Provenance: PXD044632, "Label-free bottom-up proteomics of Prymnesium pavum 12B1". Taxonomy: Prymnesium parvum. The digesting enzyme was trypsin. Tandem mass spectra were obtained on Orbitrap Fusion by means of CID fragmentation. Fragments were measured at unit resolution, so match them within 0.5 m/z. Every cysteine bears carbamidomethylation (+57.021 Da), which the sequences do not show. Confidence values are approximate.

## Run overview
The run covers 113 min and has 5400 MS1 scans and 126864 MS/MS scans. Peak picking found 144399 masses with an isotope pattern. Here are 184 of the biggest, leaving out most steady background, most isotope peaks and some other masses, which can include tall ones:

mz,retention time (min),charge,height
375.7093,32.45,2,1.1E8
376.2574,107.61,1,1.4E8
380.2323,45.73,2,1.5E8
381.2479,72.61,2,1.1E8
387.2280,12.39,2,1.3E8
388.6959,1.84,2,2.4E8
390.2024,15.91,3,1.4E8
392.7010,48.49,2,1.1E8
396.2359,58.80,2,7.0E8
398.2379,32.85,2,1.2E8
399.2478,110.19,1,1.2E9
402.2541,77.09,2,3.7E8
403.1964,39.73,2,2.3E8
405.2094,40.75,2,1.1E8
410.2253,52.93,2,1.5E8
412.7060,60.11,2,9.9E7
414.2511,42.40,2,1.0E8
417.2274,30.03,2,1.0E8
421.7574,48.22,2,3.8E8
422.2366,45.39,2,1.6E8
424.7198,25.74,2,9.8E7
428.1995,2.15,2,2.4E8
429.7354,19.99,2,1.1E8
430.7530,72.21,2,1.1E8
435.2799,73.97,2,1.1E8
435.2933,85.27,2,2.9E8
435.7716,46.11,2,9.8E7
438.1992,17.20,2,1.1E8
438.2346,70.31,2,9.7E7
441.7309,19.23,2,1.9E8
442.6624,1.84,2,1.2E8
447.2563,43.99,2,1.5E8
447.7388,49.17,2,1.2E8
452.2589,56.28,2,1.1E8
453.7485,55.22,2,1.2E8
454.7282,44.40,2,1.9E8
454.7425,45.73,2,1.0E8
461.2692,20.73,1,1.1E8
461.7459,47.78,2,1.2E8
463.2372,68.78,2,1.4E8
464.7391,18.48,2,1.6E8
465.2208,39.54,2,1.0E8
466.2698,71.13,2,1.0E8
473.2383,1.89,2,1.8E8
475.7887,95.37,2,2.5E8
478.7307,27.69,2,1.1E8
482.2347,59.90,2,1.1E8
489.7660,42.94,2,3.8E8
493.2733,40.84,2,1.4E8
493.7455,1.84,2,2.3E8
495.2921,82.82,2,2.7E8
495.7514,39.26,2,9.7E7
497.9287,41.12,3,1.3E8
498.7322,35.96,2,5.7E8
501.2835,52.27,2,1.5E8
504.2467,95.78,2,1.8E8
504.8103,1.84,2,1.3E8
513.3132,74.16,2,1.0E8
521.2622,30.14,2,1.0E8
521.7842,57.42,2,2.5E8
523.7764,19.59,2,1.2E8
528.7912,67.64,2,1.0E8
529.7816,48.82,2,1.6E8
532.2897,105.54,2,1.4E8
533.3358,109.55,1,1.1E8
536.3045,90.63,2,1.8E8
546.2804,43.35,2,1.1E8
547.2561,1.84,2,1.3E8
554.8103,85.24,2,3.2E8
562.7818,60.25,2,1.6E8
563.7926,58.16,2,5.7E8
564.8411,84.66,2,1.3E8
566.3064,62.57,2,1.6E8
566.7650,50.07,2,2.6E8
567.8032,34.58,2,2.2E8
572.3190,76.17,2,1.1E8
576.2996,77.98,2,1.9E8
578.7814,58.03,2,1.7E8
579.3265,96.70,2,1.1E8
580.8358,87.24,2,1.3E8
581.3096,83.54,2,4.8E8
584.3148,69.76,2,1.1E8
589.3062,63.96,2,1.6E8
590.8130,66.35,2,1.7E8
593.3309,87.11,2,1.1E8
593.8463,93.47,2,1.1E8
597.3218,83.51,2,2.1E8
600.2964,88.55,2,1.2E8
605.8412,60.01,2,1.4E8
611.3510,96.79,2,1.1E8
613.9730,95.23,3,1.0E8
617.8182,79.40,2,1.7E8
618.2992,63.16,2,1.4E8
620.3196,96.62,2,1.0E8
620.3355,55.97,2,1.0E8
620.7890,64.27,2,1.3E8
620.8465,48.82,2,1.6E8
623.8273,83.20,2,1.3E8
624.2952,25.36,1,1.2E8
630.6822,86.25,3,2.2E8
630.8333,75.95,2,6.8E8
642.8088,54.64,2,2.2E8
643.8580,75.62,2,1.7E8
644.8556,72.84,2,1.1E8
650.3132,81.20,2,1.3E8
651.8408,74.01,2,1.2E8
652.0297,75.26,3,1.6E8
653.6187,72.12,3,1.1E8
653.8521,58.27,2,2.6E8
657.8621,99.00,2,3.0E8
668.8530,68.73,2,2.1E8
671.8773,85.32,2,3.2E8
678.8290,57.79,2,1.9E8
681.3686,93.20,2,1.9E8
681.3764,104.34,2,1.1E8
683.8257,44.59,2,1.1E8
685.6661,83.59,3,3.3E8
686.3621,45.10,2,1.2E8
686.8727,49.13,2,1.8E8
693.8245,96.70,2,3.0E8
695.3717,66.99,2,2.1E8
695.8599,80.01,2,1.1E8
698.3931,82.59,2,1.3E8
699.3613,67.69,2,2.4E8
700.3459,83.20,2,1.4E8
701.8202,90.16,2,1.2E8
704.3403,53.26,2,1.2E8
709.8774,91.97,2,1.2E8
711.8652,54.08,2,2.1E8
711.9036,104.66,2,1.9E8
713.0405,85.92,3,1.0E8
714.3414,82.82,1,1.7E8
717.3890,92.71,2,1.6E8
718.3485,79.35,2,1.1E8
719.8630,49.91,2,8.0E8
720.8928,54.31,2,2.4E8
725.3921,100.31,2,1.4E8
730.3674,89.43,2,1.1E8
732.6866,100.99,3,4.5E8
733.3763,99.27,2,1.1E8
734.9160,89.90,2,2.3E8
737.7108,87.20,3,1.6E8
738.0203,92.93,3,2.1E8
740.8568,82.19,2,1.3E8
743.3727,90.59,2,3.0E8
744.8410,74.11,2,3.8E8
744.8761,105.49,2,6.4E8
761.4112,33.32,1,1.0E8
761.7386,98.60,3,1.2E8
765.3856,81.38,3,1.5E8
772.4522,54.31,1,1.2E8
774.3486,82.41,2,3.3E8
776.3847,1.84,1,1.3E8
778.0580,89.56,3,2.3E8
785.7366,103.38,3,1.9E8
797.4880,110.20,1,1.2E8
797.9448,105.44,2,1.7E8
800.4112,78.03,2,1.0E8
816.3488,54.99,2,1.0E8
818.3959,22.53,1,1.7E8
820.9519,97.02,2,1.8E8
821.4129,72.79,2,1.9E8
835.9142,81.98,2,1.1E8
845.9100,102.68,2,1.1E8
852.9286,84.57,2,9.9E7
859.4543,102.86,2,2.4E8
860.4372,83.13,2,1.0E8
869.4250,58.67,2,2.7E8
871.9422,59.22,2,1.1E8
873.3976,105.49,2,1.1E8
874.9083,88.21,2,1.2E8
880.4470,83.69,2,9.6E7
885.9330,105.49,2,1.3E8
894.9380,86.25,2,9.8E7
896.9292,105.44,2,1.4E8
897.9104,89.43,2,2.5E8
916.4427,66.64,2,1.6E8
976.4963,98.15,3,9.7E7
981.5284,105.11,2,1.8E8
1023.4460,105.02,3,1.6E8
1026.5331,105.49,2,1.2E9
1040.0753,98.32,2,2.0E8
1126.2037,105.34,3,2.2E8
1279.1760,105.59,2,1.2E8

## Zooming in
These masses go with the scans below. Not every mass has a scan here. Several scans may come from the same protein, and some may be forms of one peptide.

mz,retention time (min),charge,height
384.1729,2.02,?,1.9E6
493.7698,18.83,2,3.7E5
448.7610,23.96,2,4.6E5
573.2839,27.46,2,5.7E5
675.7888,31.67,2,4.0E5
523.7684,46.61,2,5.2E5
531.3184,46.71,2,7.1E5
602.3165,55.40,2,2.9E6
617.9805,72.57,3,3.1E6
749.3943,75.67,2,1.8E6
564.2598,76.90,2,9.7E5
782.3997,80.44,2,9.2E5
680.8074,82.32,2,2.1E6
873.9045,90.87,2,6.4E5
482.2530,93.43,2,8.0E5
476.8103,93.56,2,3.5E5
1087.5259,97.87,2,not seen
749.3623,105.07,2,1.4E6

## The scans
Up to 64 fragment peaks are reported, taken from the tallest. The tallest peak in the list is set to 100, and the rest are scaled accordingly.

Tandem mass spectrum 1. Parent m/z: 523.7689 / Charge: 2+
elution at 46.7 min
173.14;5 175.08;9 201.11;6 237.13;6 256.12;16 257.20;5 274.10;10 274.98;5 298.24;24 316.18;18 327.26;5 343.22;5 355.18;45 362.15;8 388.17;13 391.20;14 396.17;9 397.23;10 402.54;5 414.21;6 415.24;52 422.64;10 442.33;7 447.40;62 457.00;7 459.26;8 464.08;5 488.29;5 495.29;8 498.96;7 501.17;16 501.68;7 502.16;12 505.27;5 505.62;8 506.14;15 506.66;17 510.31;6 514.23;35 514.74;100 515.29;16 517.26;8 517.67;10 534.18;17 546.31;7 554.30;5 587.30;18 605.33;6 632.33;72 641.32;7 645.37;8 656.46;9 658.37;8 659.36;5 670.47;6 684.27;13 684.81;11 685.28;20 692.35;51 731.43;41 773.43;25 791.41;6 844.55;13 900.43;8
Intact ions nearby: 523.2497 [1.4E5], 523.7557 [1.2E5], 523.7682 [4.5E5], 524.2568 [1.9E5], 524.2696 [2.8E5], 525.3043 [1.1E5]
First choice: DSLVLQEDK
Certainty: almost certain
Protein: Uncharacterized protein (AB1Y20_010559, A0AB34IQ48)
Assignments: 175.08 a2, 298.24 b3-H2O, 316.18 b3, 391.20 y3, 397.23 b4-H2O, 415.24 b4, 510.31 b5-H2O, 514.74 p-H2O++, 632.33 y5, 656.46 b6, 731.43 y6, 844.55 y7, 900.43 b8

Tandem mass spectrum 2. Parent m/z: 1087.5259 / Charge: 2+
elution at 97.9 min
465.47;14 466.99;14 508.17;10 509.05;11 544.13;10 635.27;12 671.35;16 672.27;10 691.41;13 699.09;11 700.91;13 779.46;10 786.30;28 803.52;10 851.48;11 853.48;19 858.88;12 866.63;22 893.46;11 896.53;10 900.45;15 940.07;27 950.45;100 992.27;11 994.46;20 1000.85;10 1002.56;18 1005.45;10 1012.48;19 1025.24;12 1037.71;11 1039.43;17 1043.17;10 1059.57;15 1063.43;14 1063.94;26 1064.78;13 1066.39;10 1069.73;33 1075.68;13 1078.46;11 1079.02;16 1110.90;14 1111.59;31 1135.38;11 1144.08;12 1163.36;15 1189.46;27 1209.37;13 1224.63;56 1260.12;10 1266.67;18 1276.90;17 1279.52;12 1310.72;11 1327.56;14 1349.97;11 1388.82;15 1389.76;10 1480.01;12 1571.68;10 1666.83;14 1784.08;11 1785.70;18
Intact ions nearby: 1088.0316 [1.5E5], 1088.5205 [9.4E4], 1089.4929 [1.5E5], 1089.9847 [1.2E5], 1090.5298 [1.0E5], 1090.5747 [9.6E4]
First choice: (+42.01)-AEQHYDLLVIGGGSGGLACSK
Certainty: almost certain
Protein: thioredoxin-disulfide reductase (NADPH) (AB1Y20_021600, A0AB34JJ53)
Assignments: 508.17 b4, 635.27 y6, 671.35 b5, 779.46 y8, 786.30 b6, 893.46 y10, 950.45 y11, 994.46 b8-H2O, 1012.48 b8, 1063.43 y12, 1078.46 p-H2O++, 1111.59 b9, 1224.63 b10, 1310.72 a12, 1388.82 y15, 1389.76 y15 iso1, 1666.83 y17

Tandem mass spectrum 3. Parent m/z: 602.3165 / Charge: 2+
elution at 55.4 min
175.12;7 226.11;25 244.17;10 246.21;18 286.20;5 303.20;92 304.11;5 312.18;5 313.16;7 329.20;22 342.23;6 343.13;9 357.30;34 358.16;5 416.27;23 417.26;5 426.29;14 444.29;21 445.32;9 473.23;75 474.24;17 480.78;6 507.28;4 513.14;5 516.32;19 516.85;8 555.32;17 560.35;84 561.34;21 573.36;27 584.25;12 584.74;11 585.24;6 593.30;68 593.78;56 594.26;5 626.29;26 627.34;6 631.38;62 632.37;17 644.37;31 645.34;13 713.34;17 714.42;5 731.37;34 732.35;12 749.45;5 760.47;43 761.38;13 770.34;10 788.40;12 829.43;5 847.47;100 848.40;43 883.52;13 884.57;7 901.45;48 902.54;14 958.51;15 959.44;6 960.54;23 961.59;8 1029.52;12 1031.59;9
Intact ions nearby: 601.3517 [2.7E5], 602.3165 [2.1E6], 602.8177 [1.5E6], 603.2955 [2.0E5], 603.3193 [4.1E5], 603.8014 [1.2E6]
First choice: ATALSEASGLGAR
Certainty: almost certain
Protein: Methyltransferase type 11 domain-containing protein (AB1Y20_020902, A0AB34JJX9)
Assignments: 175.12 y1, 226.11 b3-H2O, 244.17 b3, 246.21 y2, 286.20 y3-NH3, 303.20 y3, 329.20 a4, 357.30 b4, 358.16 b4 iso1, 416.27 y4, 417.26 y4 iso1, 426.29 b5-H2O, 444.29 b5, 445.32 b5 iso1, 473.23 y5, 474.24 y5 iso1, 480.78 y10++, 507.28 y11-H2O++, 516.32 y11++, 555.32 b6-H2O, 560.35 y6, 561.34 y6 iso1, 573.36 b6, 593.30 p-H2O++, 626.29 b7-H2O, 631.38 y7, 632.37 y7 iso1, 644.37 b7, 645.34 b7 iso1, 713.34 b8-H2O, 714.42 b8-H2O iso1, 731.37 b8, 732.35 b8 iso1, 760.47 y8, 761.38 y8 iso1, 770.34 b9-H2O, 788.40 b9, 829.43 y9-H2O, 847.47 y9, 848.40 y9 iso1, 883.52 b10-H2O, 884.57 b10-H2O iso1, 901.45 b10, 902.54 b10 iso1, 958.51 b11, 959.44 b11 iso1, 960.54 y10, 961.59 y10 iso1, 1029.52 b12, 1031.59 y11

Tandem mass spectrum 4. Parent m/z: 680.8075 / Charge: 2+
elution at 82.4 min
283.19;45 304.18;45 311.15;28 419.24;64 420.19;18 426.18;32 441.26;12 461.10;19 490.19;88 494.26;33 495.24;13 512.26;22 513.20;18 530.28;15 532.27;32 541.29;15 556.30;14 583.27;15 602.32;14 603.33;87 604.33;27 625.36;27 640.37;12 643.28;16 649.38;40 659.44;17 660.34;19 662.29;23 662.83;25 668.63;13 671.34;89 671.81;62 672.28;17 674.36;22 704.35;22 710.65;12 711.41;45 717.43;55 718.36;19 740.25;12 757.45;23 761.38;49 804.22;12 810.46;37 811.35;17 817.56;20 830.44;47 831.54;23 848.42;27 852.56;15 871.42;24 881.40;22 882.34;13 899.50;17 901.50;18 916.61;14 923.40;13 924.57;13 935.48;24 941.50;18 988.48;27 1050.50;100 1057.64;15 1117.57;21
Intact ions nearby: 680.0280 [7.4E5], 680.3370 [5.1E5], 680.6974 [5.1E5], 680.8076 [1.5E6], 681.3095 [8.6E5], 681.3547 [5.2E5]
First choice: FYDSSSALWER
Certainty: almost certain
Protein: Methyltransferase type 11 domain-containing protein (AB1Y20_020902, A0AB34JJX9)
Assignments: 283.19 a2, 304.18 y2, 311.15 b2, 426.18 b3, 490.19 y3, 513.20 b4, 603.33 y4, 604.33 y4 iso1, 671.34 p-H2O++, 674.36 y5, 740.25 b7-H2O, 761.38 y6, 848.42 y7, 871.42 b8, 935.48 y8, 1050.50 y9

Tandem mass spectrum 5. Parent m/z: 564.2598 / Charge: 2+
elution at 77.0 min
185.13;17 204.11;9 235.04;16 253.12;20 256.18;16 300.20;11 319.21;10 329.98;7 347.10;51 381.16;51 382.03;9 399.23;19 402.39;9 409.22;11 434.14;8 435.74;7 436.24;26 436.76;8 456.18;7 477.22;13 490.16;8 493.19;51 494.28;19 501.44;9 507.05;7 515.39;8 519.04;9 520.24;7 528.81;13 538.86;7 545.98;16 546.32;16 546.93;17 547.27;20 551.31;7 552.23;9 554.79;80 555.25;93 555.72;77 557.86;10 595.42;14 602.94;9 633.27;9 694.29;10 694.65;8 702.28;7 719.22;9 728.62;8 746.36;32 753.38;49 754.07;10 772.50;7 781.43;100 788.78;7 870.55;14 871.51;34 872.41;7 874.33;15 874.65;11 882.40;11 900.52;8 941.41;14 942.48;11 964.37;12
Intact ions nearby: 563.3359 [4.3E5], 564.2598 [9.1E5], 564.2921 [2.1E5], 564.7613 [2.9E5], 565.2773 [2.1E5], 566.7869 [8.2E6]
First choice: WCSVADYVK
Certainty: highly likely
Protein: Methyltransferase type 11 domain-containing protein (AB1Y20_020902, A0AB34JJX9)
Assignments: 319.21 a2, 347.10 b2, 409.22 y3, 434.14 b3, 515.39 b4-H2O, 555.25 p-H2O++, 595.42 y5, 694.29 y6, 702.28 b6-NH3, 719.22 b6, 781.43 y7, 882.40 b7, 941.41 y8

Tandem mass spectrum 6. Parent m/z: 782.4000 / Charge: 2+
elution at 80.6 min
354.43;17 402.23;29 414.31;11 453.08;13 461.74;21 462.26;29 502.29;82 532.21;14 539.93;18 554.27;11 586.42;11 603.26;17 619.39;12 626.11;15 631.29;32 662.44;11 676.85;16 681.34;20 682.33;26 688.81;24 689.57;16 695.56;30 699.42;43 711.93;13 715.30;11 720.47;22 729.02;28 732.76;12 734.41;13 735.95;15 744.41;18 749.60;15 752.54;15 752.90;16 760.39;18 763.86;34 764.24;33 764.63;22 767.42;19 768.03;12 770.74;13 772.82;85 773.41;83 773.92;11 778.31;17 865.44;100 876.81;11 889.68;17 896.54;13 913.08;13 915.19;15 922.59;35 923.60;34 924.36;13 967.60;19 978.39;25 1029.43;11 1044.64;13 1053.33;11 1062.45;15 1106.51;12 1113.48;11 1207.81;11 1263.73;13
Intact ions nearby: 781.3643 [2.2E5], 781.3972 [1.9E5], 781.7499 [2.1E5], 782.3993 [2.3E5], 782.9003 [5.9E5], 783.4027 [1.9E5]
First choice: TVGVTQISFEPETR
Certainty: almost certain
Protein: IC97/Casc1 N-terminal domain-containing protein (AB1Y20_017599, A0AB34JPX2)
Assignments: 502.29 y4, 586.42 b6, 631.29 y5, 681.34 b7-H2O, 682.33 y12++ or b7-NH3, 699.42 b7, 760.39 y6-H2O, 773.41 p-H2O++, 778.31 y6, 865.44 y7, 978.39 y8, 1044.64 b10-H2O, 1106.51 y9

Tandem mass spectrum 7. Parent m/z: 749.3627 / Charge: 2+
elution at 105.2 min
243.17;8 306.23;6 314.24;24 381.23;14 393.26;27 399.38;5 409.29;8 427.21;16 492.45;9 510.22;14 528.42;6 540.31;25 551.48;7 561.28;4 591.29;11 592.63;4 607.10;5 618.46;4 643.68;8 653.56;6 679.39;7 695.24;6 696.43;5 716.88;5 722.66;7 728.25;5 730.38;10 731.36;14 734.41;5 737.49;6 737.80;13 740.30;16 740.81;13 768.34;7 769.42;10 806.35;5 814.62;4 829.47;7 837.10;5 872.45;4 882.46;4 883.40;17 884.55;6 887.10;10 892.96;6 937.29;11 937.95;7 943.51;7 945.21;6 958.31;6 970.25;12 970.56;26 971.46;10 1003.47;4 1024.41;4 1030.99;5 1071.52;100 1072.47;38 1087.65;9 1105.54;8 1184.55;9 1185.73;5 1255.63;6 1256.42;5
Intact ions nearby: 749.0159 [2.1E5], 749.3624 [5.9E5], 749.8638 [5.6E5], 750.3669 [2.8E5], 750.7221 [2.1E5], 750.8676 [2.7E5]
First choice: ELAITSDDLFSMR
Certainty: almost certain
Protein: thioredoxin-disulfide reductase (NADPH) (AB1Y20_021600, A0AB34JJ53)
Assignments: 243.17 b2, 306.23 y2, 314.24 b3, 393.26 y3, 399.38 a4, 409.29 b4-H2O, 427.21 b4, 510.22 b5-H2O, 528.42 b5, 540.31 y4, 730.38 b7, 740.30 p-H2O++, 768.34 y6, 883.40 y7, 884.55 y7 iso1, 970.56 y8, 971.46 y8 iso1, 1071.52 y9, 1072.47 y9 iso1, 1087.65 b10-H2O, 1105.54 b10, 1184.55 y10, 1185.73 y10 iso1, 1255.63 y11

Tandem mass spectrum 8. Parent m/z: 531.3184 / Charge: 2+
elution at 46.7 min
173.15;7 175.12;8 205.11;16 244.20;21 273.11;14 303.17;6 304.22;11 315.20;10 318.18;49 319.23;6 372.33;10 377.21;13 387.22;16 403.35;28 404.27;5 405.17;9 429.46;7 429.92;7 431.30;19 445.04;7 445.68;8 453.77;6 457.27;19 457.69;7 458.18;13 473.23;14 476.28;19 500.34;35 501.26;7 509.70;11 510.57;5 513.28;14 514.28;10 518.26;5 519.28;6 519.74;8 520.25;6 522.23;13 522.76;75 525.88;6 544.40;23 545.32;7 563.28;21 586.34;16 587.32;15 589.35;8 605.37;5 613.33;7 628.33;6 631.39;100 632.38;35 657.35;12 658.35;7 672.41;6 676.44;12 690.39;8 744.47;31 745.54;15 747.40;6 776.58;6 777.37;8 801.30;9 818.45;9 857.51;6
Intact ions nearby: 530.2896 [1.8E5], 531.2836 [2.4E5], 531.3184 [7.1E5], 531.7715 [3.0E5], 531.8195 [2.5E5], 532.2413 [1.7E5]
First choice: FGLISATKPK
Certainty: almost certain
Protein: Methyltransferase type 11 domain-containing protein (AB1Y20_020902, A0AB34JJX9)
Assignments: 205.11 b2, 244.20 y2, 318.18 b3, 372.33 y3, 403.35 a4, 429.46 y8++, 431.30 b4, 473.23 y4, 500.34 b5-H2O, 501.26 b5-H2O iso1, 518.26 b5, 522.76 p-H2O++, 544.40 y5, 545.32 y5 iso1, 589.35 b6, 613.33 y6-H2O, 631.39 y6, 632.38 y6 iso1, 672.41 b7-H2O, 690.39 b7, 744.47 y7, 745.54 y7 iso1, 818.45 b8, 857.51 y8

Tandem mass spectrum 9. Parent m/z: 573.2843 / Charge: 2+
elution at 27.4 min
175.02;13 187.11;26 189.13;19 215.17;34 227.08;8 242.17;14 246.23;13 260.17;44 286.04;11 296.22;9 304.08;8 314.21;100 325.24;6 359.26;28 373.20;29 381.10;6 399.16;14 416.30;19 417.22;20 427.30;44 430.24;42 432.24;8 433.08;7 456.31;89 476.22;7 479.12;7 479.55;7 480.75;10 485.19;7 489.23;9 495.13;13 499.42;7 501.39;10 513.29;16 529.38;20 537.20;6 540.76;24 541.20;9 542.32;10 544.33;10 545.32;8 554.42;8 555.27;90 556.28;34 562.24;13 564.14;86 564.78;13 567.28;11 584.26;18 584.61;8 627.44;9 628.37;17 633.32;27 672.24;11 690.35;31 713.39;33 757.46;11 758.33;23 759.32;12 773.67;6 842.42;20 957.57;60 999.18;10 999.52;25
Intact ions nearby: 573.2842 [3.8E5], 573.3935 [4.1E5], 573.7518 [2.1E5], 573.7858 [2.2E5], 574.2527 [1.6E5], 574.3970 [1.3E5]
First choice: TSDEEQPIVK
Certainty: almost certain
Protein: Sugar phosphate transporter domain-containing protein (AB1Y20_005399, A0AB34J4J0)
Assignments: 189.13 b2, 246.23 y2, 286.04 b3-H2O, 304.08 b3, 359.26 y3, 456.31 y4, 479.12 y8++, 562.24 b5, 564.14 p-H2O++, 584.26 y5, 672.24 b6-H2O, 690.35 b6, 713.39 y6, 842.42 y7, 957.57 y8, 999.52 b9

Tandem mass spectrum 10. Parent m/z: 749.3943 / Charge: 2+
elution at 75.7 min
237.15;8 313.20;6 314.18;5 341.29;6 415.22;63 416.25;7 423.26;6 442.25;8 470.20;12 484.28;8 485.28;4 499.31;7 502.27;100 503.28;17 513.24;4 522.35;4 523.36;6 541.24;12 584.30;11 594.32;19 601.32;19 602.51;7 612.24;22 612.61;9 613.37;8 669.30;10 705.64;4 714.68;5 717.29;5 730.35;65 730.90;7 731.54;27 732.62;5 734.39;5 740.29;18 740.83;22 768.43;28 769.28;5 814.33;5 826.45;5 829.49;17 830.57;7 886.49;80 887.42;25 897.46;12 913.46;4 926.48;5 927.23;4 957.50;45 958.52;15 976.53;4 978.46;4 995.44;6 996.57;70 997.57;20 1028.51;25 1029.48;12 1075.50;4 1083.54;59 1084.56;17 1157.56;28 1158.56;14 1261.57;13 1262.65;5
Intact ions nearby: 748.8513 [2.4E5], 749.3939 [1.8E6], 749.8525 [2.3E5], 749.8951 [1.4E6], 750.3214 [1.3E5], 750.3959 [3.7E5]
First choice: GIGLEAAGVEVSPNGK
Certainty: almost certain
Protein: thioredoxin-disulfide reductase (NADPH) (AB1Y20_021600, A0AB34JJ53)
Assignments: 313.20 a4, 341.29 b4, 415.22 y4, 416.25 y4 iso1, 442.25 a5, 470.20 b5, 484.28 y5-H2O, 502.27 y5, 503.28 y5 iso1, 513.24 a6, 523.36 b6-H2O, 541.24 b6, 584.30 a7 or y6-NH3, 594.32 b7-H2O, 601.32 y6, 602.51 y6 iso1, 612.24 b7, 669.30 b8, 730.35 y7, 740.29 p-H2O++, 768.43 b9, 769.28 b9 iso1, 829.49 y8, 830.57 y8 iso1, 886.49 y9, 887.42 y9 iso1, 897.46 b10, 957.50 y10, 958.52 y10 iso1, 978.46 b11-H2O, 996.57 b11, 997.57 b11 iso1, 1028.51 y11, 1029.48 y11 iso1, 1083.54 b12, 1084.56 b12 iso1, 1157.56 y12, 1158.56 y12 iso1

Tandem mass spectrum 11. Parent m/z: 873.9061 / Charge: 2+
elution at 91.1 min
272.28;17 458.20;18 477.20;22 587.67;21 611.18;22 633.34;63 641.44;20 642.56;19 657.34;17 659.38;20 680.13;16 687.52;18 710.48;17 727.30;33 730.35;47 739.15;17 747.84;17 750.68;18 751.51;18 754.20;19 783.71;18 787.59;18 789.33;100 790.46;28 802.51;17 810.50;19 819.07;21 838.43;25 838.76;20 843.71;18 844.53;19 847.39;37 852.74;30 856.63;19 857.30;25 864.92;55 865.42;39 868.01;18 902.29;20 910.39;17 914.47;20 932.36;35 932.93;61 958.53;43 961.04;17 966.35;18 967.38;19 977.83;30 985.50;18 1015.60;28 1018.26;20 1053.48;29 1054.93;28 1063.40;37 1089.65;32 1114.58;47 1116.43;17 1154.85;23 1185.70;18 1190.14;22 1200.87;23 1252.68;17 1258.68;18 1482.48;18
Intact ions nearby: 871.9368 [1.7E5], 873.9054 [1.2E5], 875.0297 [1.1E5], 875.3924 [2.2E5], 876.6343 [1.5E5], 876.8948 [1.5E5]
First choice: VEAETEWLGVAEEER
Certainty: about even
Protein: Uncharacterized protein (AB1Y20_010559, A0AB34IQ48), if the peptide is right
Assignments: 272.28 a3, 633.34 y5, 659.38 b6, 789.33 y7, 790.46 y7 iso1, 864.92 p-H2O++, 958.53 b8, 1015.60 b9, 1114.58 b10, 1185.70 b11

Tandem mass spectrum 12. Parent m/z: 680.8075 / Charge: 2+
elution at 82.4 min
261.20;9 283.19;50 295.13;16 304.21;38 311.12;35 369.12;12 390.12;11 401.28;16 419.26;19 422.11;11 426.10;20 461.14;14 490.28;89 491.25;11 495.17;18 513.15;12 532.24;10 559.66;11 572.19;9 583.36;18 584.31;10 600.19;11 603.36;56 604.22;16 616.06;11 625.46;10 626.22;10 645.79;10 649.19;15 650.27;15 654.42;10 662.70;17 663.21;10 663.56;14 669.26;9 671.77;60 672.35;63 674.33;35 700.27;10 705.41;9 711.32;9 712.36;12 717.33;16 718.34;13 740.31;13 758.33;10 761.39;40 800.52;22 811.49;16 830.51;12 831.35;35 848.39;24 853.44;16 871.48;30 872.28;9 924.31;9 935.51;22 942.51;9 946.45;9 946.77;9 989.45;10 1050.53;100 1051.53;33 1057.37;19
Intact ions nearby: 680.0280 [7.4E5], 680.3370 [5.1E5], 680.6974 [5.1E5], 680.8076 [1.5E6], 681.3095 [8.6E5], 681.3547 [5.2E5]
Same precursor as scan 4 and at about the same time. The peaks in common include that scan's y2, y3, y4, y5, y6, y7, y8 and y9.
First choice: FYDSSSALWER
Certainty: almost certain
Protein: Methyltransferase type 11 domain-containing protein (AB1Y20_020902, A0AB34JJX9)
Assignments: 283.19 a2, 304.21 y2, 311.12 b2, 426.10 b3, 490.28 y3, 491.25 y3 iso1, 495.17 b4-H2O, 513.15 b4, 600.19 b5, 603.36 y4, 604.22 y4 iso1, 669.26 b6-H2O, 671.77 p-H2O++, 674.33 y5, 740.31 b7-H2O, 758.33 b7, 761.39 y6, 848.39 y7, 853.44 b8-H2O, 871.48 b8, 872.28 b8 iso1, 935.51 y8, 1050.53 y9, 1051.53 y9 iso1

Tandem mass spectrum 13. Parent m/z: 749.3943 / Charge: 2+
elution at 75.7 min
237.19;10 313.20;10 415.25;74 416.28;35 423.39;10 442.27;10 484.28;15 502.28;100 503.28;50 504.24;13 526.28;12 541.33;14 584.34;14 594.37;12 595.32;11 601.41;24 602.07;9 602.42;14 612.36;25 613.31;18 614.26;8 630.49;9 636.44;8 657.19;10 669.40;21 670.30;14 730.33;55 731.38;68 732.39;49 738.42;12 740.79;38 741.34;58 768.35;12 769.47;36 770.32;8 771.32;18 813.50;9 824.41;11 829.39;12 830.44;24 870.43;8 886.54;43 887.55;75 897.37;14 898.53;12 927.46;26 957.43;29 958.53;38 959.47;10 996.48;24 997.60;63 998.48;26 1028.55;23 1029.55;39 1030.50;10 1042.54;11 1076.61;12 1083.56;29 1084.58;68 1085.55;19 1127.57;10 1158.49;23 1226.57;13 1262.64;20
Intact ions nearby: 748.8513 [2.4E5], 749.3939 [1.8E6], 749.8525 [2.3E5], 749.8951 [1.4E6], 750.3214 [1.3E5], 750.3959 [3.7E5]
The same precursor as scan 10 and at about the same time. The peaks in common include that scan's y4, y5, y6, y7, y8, y9, y10 and y11.
First choice: GIGLEAAGVEVSPNGK
Certainty: almost certain
Protein: thioredoxin-disulfide reductase (NADPH) (AB1Y20_021600, A0AB34JJ53)
Assignments: 313.20 a4, 415.25 y4, 442.27 a5, 484.28 y5-H2O, 502.28 y5, 541.33 b6, 584.34 a7 or y6-NH3, 594.37 b7-H2O, 601.41 y6, 612.36 b7, 669.40 b8, 730.33 y7, 740.79 p-H2O++, 768.35 b9, 829.39 y8, 886.54 y9, 897.37 b10, 957.43 y10, 996.48 b11, 1028.55 y11, 1083.56 b12

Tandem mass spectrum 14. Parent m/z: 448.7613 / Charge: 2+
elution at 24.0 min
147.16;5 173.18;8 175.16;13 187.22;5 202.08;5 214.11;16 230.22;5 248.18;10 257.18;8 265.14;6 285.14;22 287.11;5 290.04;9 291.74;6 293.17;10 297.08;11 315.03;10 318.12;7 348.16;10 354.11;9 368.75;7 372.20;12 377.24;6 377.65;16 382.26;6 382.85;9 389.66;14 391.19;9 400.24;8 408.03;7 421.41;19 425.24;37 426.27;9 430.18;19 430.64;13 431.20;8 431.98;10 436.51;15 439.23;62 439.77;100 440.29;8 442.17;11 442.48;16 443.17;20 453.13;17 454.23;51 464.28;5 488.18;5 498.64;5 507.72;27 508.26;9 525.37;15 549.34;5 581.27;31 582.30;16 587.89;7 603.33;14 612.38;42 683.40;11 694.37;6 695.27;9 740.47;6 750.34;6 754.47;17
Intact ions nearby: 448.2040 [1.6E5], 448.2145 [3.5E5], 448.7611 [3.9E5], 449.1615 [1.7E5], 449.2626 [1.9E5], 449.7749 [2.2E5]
First choice: AAAASAPPLK
Certainty: almost certain
Protein: IC97/Casc1 N-terminal domain-containing protein (AB1Y20_017599, A0AB34JPX2)
Assignments: 147.16 y1, 214.11 b3, 257.18 a4, 285.14 b4, 354.11 b5-H2O, 372.20 b5, 425.24 b6-H2O, 426.27 b6-H2O iso1, 439.77 p-H2O++, 443.17 b6, 454.23 y4, 508.26 y5-NH3, 525.37 y5, 612.38 y6, 683.40 y7, 750.34 b9, 754.47 y8

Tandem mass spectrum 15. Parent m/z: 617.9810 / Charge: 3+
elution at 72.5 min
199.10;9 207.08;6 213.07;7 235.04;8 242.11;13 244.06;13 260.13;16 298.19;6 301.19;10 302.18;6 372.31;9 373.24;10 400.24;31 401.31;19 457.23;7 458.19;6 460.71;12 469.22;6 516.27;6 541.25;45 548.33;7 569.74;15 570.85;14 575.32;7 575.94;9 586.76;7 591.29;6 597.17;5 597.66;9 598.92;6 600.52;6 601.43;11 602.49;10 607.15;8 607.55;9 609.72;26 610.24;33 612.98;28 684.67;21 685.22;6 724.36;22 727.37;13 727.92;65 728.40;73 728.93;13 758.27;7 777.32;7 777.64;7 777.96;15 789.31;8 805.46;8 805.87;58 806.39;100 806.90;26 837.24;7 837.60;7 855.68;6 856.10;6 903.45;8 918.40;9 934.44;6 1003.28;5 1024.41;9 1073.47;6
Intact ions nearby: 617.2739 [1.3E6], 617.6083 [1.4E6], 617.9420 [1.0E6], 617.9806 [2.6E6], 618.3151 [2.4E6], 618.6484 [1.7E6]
First choice: no reliable match

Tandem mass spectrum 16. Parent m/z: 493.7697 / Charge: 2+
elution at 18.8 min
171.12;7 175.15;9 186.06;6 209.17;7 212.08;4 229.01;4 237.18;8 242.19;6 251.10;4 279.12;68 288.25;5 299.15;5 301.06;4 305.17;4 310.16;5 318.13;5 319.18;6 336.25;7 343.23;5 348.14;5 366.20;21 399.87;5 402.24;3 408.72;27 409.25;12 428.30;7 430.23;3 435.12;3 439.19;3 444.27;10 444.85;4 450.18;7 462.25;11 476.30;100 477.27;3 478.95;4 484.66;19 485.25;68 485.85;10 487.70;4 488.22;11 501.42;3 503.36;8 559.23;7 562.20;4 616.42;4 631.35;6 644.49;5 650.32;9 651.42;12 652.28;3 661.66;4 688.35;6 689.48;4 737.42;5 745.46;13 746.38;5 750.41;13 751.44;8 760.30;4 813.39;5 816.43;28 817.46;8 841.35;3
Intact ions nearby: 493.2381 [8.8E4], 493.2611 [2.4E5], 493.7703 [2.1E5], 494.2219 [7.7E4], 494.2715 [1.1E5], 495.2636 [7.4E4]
First choice: VAAGGQTNLR
Certainty: almost certain
Protein: Sacsin/Nov domain-containing protein (AB1Y20_012926, A0AB34IK76)
Assignments: 171.12 b2, 175.15 y1, 242.19 b3, 288.25 y2, 299.15 b4, 402.24 y3, 408.72 y8++, 444.27 y9++, 484.66 p-H2O++, 503.36 y4, 631.35 y5, 688.35 y6, 745.46 y7, 746.38 y7 iso1, 816.43 y8, 817.46 y8 iso1

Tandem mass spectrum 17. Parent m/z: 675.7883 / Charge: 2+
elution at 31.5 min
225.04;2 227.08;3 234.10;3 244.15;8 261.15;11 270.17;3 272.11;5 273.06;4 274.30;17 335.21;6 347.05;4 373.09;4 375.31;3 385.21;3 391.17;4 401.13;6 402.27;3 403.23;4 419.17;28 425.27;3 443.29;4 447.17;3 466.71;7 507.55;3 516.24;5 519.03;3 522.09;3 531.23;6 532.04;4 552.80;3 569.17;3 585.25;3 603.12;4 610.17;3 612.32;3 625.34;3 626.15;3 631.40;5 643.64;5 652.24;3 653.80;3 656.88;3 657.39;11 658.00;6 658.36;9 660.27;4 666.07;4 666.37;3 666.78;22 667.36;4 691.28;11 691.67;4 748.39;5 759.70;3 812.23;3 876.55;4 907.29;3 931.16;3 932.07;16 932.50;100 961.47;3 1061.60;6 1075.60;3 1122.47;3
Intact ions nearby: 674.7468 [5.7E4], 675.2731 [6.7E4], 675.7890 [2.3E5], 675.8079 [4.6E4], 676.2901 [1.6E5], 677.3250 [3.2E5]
First choice: ASMEPSGPSCATR
Certainty: almost certain
Protein: Transmembrane protein (AB1Y20_015542, A0AB34JYS9)
Assignments: 272.11 b3-H2O, 391.17 a4, 401.13 b4-H2O, 419.17 b4, 516.24 b5, 585.25 b6-H2O, 603.12 b6, 660.27 b7, 666.78 p-H2O++, 691.28 y6, 748.39 y7, 932.50 y9, 1061.60 y10, 1075.60 b11

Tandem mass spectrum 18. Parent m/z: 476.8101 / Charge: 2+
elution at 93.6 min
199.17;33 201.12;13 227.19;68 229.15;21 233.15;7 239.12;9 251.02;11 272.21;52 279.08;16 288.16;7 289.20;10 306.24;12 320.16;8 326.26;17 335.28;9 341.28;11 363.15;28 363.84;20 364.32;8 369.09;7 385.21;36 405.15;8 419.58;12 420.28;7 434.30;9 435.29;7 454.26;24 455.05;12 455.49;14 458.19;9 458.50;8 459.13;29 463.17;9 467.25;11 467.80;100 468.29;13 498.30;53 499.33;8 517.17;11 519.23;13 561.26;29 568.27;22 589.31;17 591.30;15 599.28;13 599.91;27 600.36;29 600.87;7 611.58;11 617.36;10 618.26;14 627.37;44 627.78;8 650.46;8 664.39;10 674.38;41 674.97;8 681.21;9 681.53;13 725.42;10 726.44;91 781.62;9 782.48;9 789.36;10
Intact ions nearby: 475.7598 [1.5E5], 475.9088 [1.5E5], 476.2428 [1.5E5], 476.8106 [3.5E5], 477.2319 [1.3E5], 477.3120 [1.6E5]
First choice: LLVELLPR
Certainty: almost certain
Protein: IC97/Casc1 N-terminal domain-containing protein (AB1Y20_017599, A0AB34JPX2)
Assignments: 199.17 a2, 227.19 b2, 272.21 y2, 326.26 b3, 363.84 y6++, 385.21 y3, 420.28 y7++, 467.80 p-H2O++, 498.30 y4, 499.33 y4 iso1, 568.27 b5, 627.37 y5, 681.53 b6, 726.44 y6

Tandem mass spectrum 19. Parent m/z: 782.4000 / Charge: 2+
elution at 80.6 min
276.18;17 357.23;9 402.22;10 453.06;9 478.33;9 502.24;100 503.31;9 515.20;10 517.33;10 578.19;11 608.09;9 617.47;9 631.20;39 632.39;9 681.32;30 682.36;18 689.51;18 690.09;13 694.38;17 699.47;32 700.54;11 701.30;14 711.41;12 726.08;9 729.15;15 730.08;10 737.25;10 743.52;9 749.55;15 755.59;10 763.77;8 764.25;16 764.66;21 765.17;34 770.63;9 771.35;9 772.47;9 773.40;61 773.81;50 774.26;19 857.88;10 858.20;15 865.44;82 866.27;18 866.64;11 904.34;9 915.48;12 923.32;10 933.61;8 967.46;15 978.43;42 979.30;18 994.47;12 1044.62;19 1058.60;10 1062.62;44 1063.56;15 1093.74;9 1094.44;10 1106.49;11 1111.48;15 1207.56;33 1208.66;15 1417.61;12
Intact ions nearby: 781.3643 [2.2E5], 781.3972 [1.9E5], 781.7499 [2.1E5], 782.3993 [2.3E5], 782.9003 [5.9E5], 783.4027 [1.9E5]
Same precursor as scan 6 and at about the same time. The peaks in common include scan 6's b7, y4, y5, y7, y8 and y9.
First choice: TVGVTQISFEPETR
Certainty: almost certain
Protein: IC97/Casc1 N-terminal domain-containing protein (AB1Y20_017599, A0AB34JPX2)
Assignments: 276.18 y2, 357.23 b4, 502.24 y4, 503.31 y4 iso1, 631.20 y5, 632.39 y5 iso1, 681.32 b7-H2O, 699.47 b7, 700.54 b7 iso1, 773.40 p-H2O++, 865.44 y7, 866.27 y7 iso1, 915.48 b9-H2O, 933.61 b9, 978.43 y8, 979.30 y8 iso1, 1044.62 b10-H2O, 1062.62 b10, 1063.56 b10 iso1, 1106.49 y9, 1207.56 y10, 1208.66 y10 iso1

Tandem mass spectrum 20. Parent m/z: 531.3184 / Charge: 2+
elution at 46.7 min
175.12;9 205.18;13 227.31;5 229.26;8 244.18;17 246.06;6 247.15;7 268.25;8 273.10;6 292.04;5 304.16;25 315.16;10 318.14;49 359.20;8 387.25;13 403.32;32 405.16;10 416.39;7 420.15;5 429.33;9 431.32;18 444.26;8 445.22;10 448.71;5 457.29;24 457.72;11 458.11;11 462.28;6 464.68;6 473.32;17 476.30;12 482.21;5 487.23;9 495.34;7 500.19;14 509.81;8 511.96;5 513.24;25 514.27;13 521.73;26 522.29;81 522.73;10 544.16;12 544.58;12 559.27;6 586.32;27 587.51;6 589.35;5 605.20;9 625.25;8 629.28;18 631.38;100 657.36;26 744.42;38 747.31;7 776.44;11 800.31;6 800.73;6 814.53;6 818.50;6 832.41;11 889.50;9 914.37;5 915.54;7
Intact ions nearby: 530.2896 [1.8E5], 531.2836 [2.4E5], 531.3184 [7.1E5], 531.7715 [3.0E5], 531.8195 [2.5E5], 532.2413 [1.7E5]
The same precursor as scan 8 and at about the same time. Recurring here: that scan's b4, b6, b8, y2, y4, y6, y7 and y8++.
First choice: FGLISATKPK
Certainty: almost certain
Protein: Methyltransferase type 11 domain-containing protein (AB1Y20_020902, A0AB34JJX9)
Assignments: 205.18 b2, 244.18 y2, 318.14 b3, 403.32 a4, 429.33 y8++, 431.32 b4, 473.32 y4, 522.29 p-H2O++, 589.35 b6, 631.38 y6, 744.42 y7, 818.50 b8, 915.54 b9

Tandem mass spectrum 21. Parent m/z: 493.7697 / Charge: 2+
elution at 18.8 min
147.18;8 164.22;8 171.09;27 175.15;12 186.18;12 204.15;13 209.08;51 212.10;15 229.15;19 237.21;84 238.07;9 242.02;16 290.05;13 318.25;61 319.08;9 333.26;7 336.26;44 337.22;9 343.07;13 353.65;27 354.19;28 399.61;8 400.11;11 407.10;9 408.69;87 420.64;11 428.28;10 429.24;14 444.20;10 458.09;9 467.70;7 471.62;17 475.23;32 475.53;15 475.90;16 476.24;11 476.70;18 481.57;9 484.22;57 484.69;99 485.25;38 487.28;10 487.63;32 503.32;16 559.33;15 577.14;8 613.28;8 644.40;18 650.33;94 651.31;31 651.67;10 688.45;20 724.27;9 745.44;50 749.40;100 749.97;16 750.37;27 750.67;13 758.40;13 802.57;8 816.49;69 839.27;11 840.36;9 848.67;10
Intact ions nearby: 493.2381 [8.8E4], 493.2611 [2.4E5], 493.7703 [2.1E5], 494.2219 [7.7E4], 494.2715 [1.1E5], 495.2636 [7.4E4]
The same precursor as scan 16 and at about the same time. Shared peaks include that scan's b2, y1, y4, y6, y7, y8 and y8++.
First choice: VAAGGQTNLR
Certainty: almost certain
Protein: Sacsin/Nov domain-containing protein (AB1Y20_012926, A0AB34IK76)
Assignments: 171.09 b2, 175.15 y1, 408.69 y8++, 484.22 b6, 484.69 p-H2O++, 503.32 y4, 688.45 y6, 745.44 y7, 816.49 y8

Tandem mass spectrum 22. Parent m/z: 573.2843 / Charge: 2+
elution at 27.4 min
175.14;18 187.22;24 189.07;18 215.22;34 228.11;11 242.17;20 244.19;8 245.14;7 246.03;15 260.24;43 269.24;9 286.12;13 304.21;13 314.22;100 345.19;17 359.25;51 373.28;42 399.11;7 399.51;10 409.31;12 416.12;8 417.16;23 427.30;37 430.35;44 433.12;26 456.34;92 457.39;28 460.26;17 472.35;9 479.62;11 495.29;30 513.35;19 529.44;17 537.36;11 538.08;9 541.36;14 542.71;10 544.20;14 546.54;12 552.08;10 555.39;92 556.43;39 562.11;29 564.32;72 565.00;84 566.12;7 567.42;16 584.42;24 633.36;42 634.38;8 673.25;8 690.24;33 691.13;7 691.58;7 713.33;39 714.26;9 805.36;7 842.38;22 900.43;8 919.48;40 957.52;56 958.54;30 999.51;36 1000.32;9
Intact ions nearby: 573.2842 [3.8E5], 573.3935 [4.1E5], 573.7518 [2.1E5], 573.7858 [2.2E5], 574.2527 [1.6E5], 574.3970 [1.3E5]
Same precursor as scan 9 and at about the same time. Shared peaks include that scan's b9, y2, y3, y4, y5, y6, y7 and y8.
First choice: TSDEEQPIVK
Certainty: almost certain
Protein: Sugar phosphate transporter domain-containing protein (AB1Y20_005399, A0AB34J4J0)
Assignments: 189.07 b2, 228.11 y2-H2O, 246.03 y2, 286.12 b3-H2O, 304.21 b3, 359.25 y3, 416.12 b4-NH3, 433.12 b4, 456.34 y4, 457.39 y4 iso1, 544.20 b5-H2O, 562.11 b5, 564.32 p-H2O++, 584.42 y5, 673.25 b6-NH3, 690.24 b6, 691.13 b6 iso1, 713.33 y6, 714.26 y6 iso1, 842.38 y7, 900.43 b8, 957.52 y8, 958.54 y8 iso1, 999.51 b9, 1000.32 b9 iso1

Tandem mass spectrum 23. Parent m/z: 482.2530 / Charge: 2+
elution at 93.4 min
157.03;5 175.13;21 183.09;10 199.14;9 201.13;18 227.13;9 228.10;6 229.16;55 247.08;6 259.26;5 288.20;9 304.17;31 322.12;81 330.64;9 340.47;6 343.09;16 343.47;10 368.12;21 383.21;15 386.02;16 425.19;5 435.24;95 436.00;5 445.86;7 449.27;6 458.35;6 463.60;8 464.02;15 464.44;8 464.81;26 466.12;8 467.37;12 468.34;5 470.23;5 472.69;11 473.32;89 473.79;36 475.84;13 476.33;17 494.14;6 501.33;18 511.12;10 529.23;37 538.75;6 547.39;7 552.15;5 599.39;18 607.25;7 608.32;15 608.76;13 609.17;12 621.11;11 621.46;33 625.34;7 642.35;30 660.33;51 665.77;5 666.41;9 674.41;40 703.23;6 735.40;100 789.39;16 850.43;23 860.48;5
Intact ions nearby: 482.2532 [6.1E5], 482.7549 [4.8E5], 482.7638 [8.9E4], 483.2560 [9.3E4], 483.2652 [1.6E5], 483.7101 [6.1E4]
First choice: LDNWLFR
Certainty: almost certain
Protein: Selenide, water dikinase (AB1Y20_008423, A0AB34IT71)
Assignments: 157.03 y1-H2O, 175.13 y1, 201.13 a2, 229.16 b2, 304.17 y2-H2O, 322.12 y2, 343.09 b3, 368.12 y5++, 435.24 y3, 473.32 p-H2O++, 529.23 b4, 621.46 y4, 625.34 b5-NH3, 642.35 b5, 735.40 y5, 789.39 b6, 850.43 y6

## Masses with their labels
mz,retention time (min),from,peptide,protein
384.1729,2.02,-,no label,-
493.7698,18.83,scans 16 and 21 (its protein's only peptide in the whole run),VAAGGQTNLR,Sacsin/Nov domain-containing protein (A0AB34IK76) (rests on one peptide)
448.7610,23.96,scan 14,AAAASAPPLK,IC97/Casc1 N-terminal domain-containing protein (A0AB34JPX2)
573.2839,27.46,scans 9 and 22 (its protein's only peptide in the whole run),TSDEEQPIVK,Sugar phosphate transporter domain-containing protein (A0AB34J4J0) (rests on one peptide)
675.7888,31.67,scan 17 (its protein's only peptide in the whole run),ASMEPSGPSCATR,Transmembrane protein (A0AB34JYS9) (rests on one peptide)
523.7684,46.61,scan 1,DSLVLQEDK,Uncharacterized protein (A0AB34IQ48)
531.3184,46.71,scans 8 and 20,FGLISATKPK,Methyltransferase type 11 domain-containing protein (A0AB34JJX9)
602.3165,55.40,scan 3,ATALSEASGLGAR,Methyltransferase type 11 domain-containing protein (A0AB34JJX9)
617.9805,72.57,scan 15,no label,-
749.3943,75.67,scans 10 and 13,GIGLEAAGVEVSPNGK,thioredoxin-disulfide reductase (NADPH) (A0AB34JJ53)
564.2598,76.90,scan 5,WCSVADYVK,Methyltransferase type 11 domain-containing protein (A0AB34JJX9)
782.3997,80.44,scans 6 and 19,TVGVTQISFEPETR,IC97/Casc1 N-terminal domain-containing protein (A0AB34JPX2)
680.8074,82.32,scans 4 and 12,FYDSSSALWER,Methyltransferase type 11 domain-containing protein (A0AB34JJX9)
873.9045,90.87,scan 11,VEAETEWLGVAEEER (only a guess),"Uncharacterized protein (A0AB34IQ48), if the peptide is right"
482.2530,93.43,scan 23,LDNWLFR,"Selenide, water dikinase (A0AB34IT71)"
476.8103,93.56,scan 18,LLVELLPR,IC97/Casc1 N-terminal domain-containing protein (A0AB34JPX2)
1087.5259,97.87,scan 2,(+42.01)-AEQHYDLLVIGGGSGGLACSK,thioredoxin-disulfide reductase (NADPH) (A0AB34JJ53)
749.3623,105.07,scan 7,ELAITSDDLFSMR,thioredoxin-disulfide reductase (NADPH) (A0AB34JJ53)

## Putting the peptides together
- Scans 2, 7, 10 and 13: 3 peptides of thioredoxin-disulfide reductase (NADPH) (AB1Y20_021600, A0AB34JJ53). These scans cover residues 2-22, 168-180 and 286-301 of its 490 residues.
- Scans 3, 4, 5, 8, 12 and 20: 4 peptides of Methyltransferase type 11 domain-containing protein (AB1Y20_020902, A0AB34JJX9). These scans cover residues 61-71, 150-162, 249-257 and 324-333 of its 333 residues.
- Scans 6, 14, 18 and 19: 3 peptides of IC97/Casc1 N-terminal domain-containing protein (AB1Y20_017599, A0AB34JPX2). These scans cover residues 340-349, 378-391 and 512-519 of its 647 residues.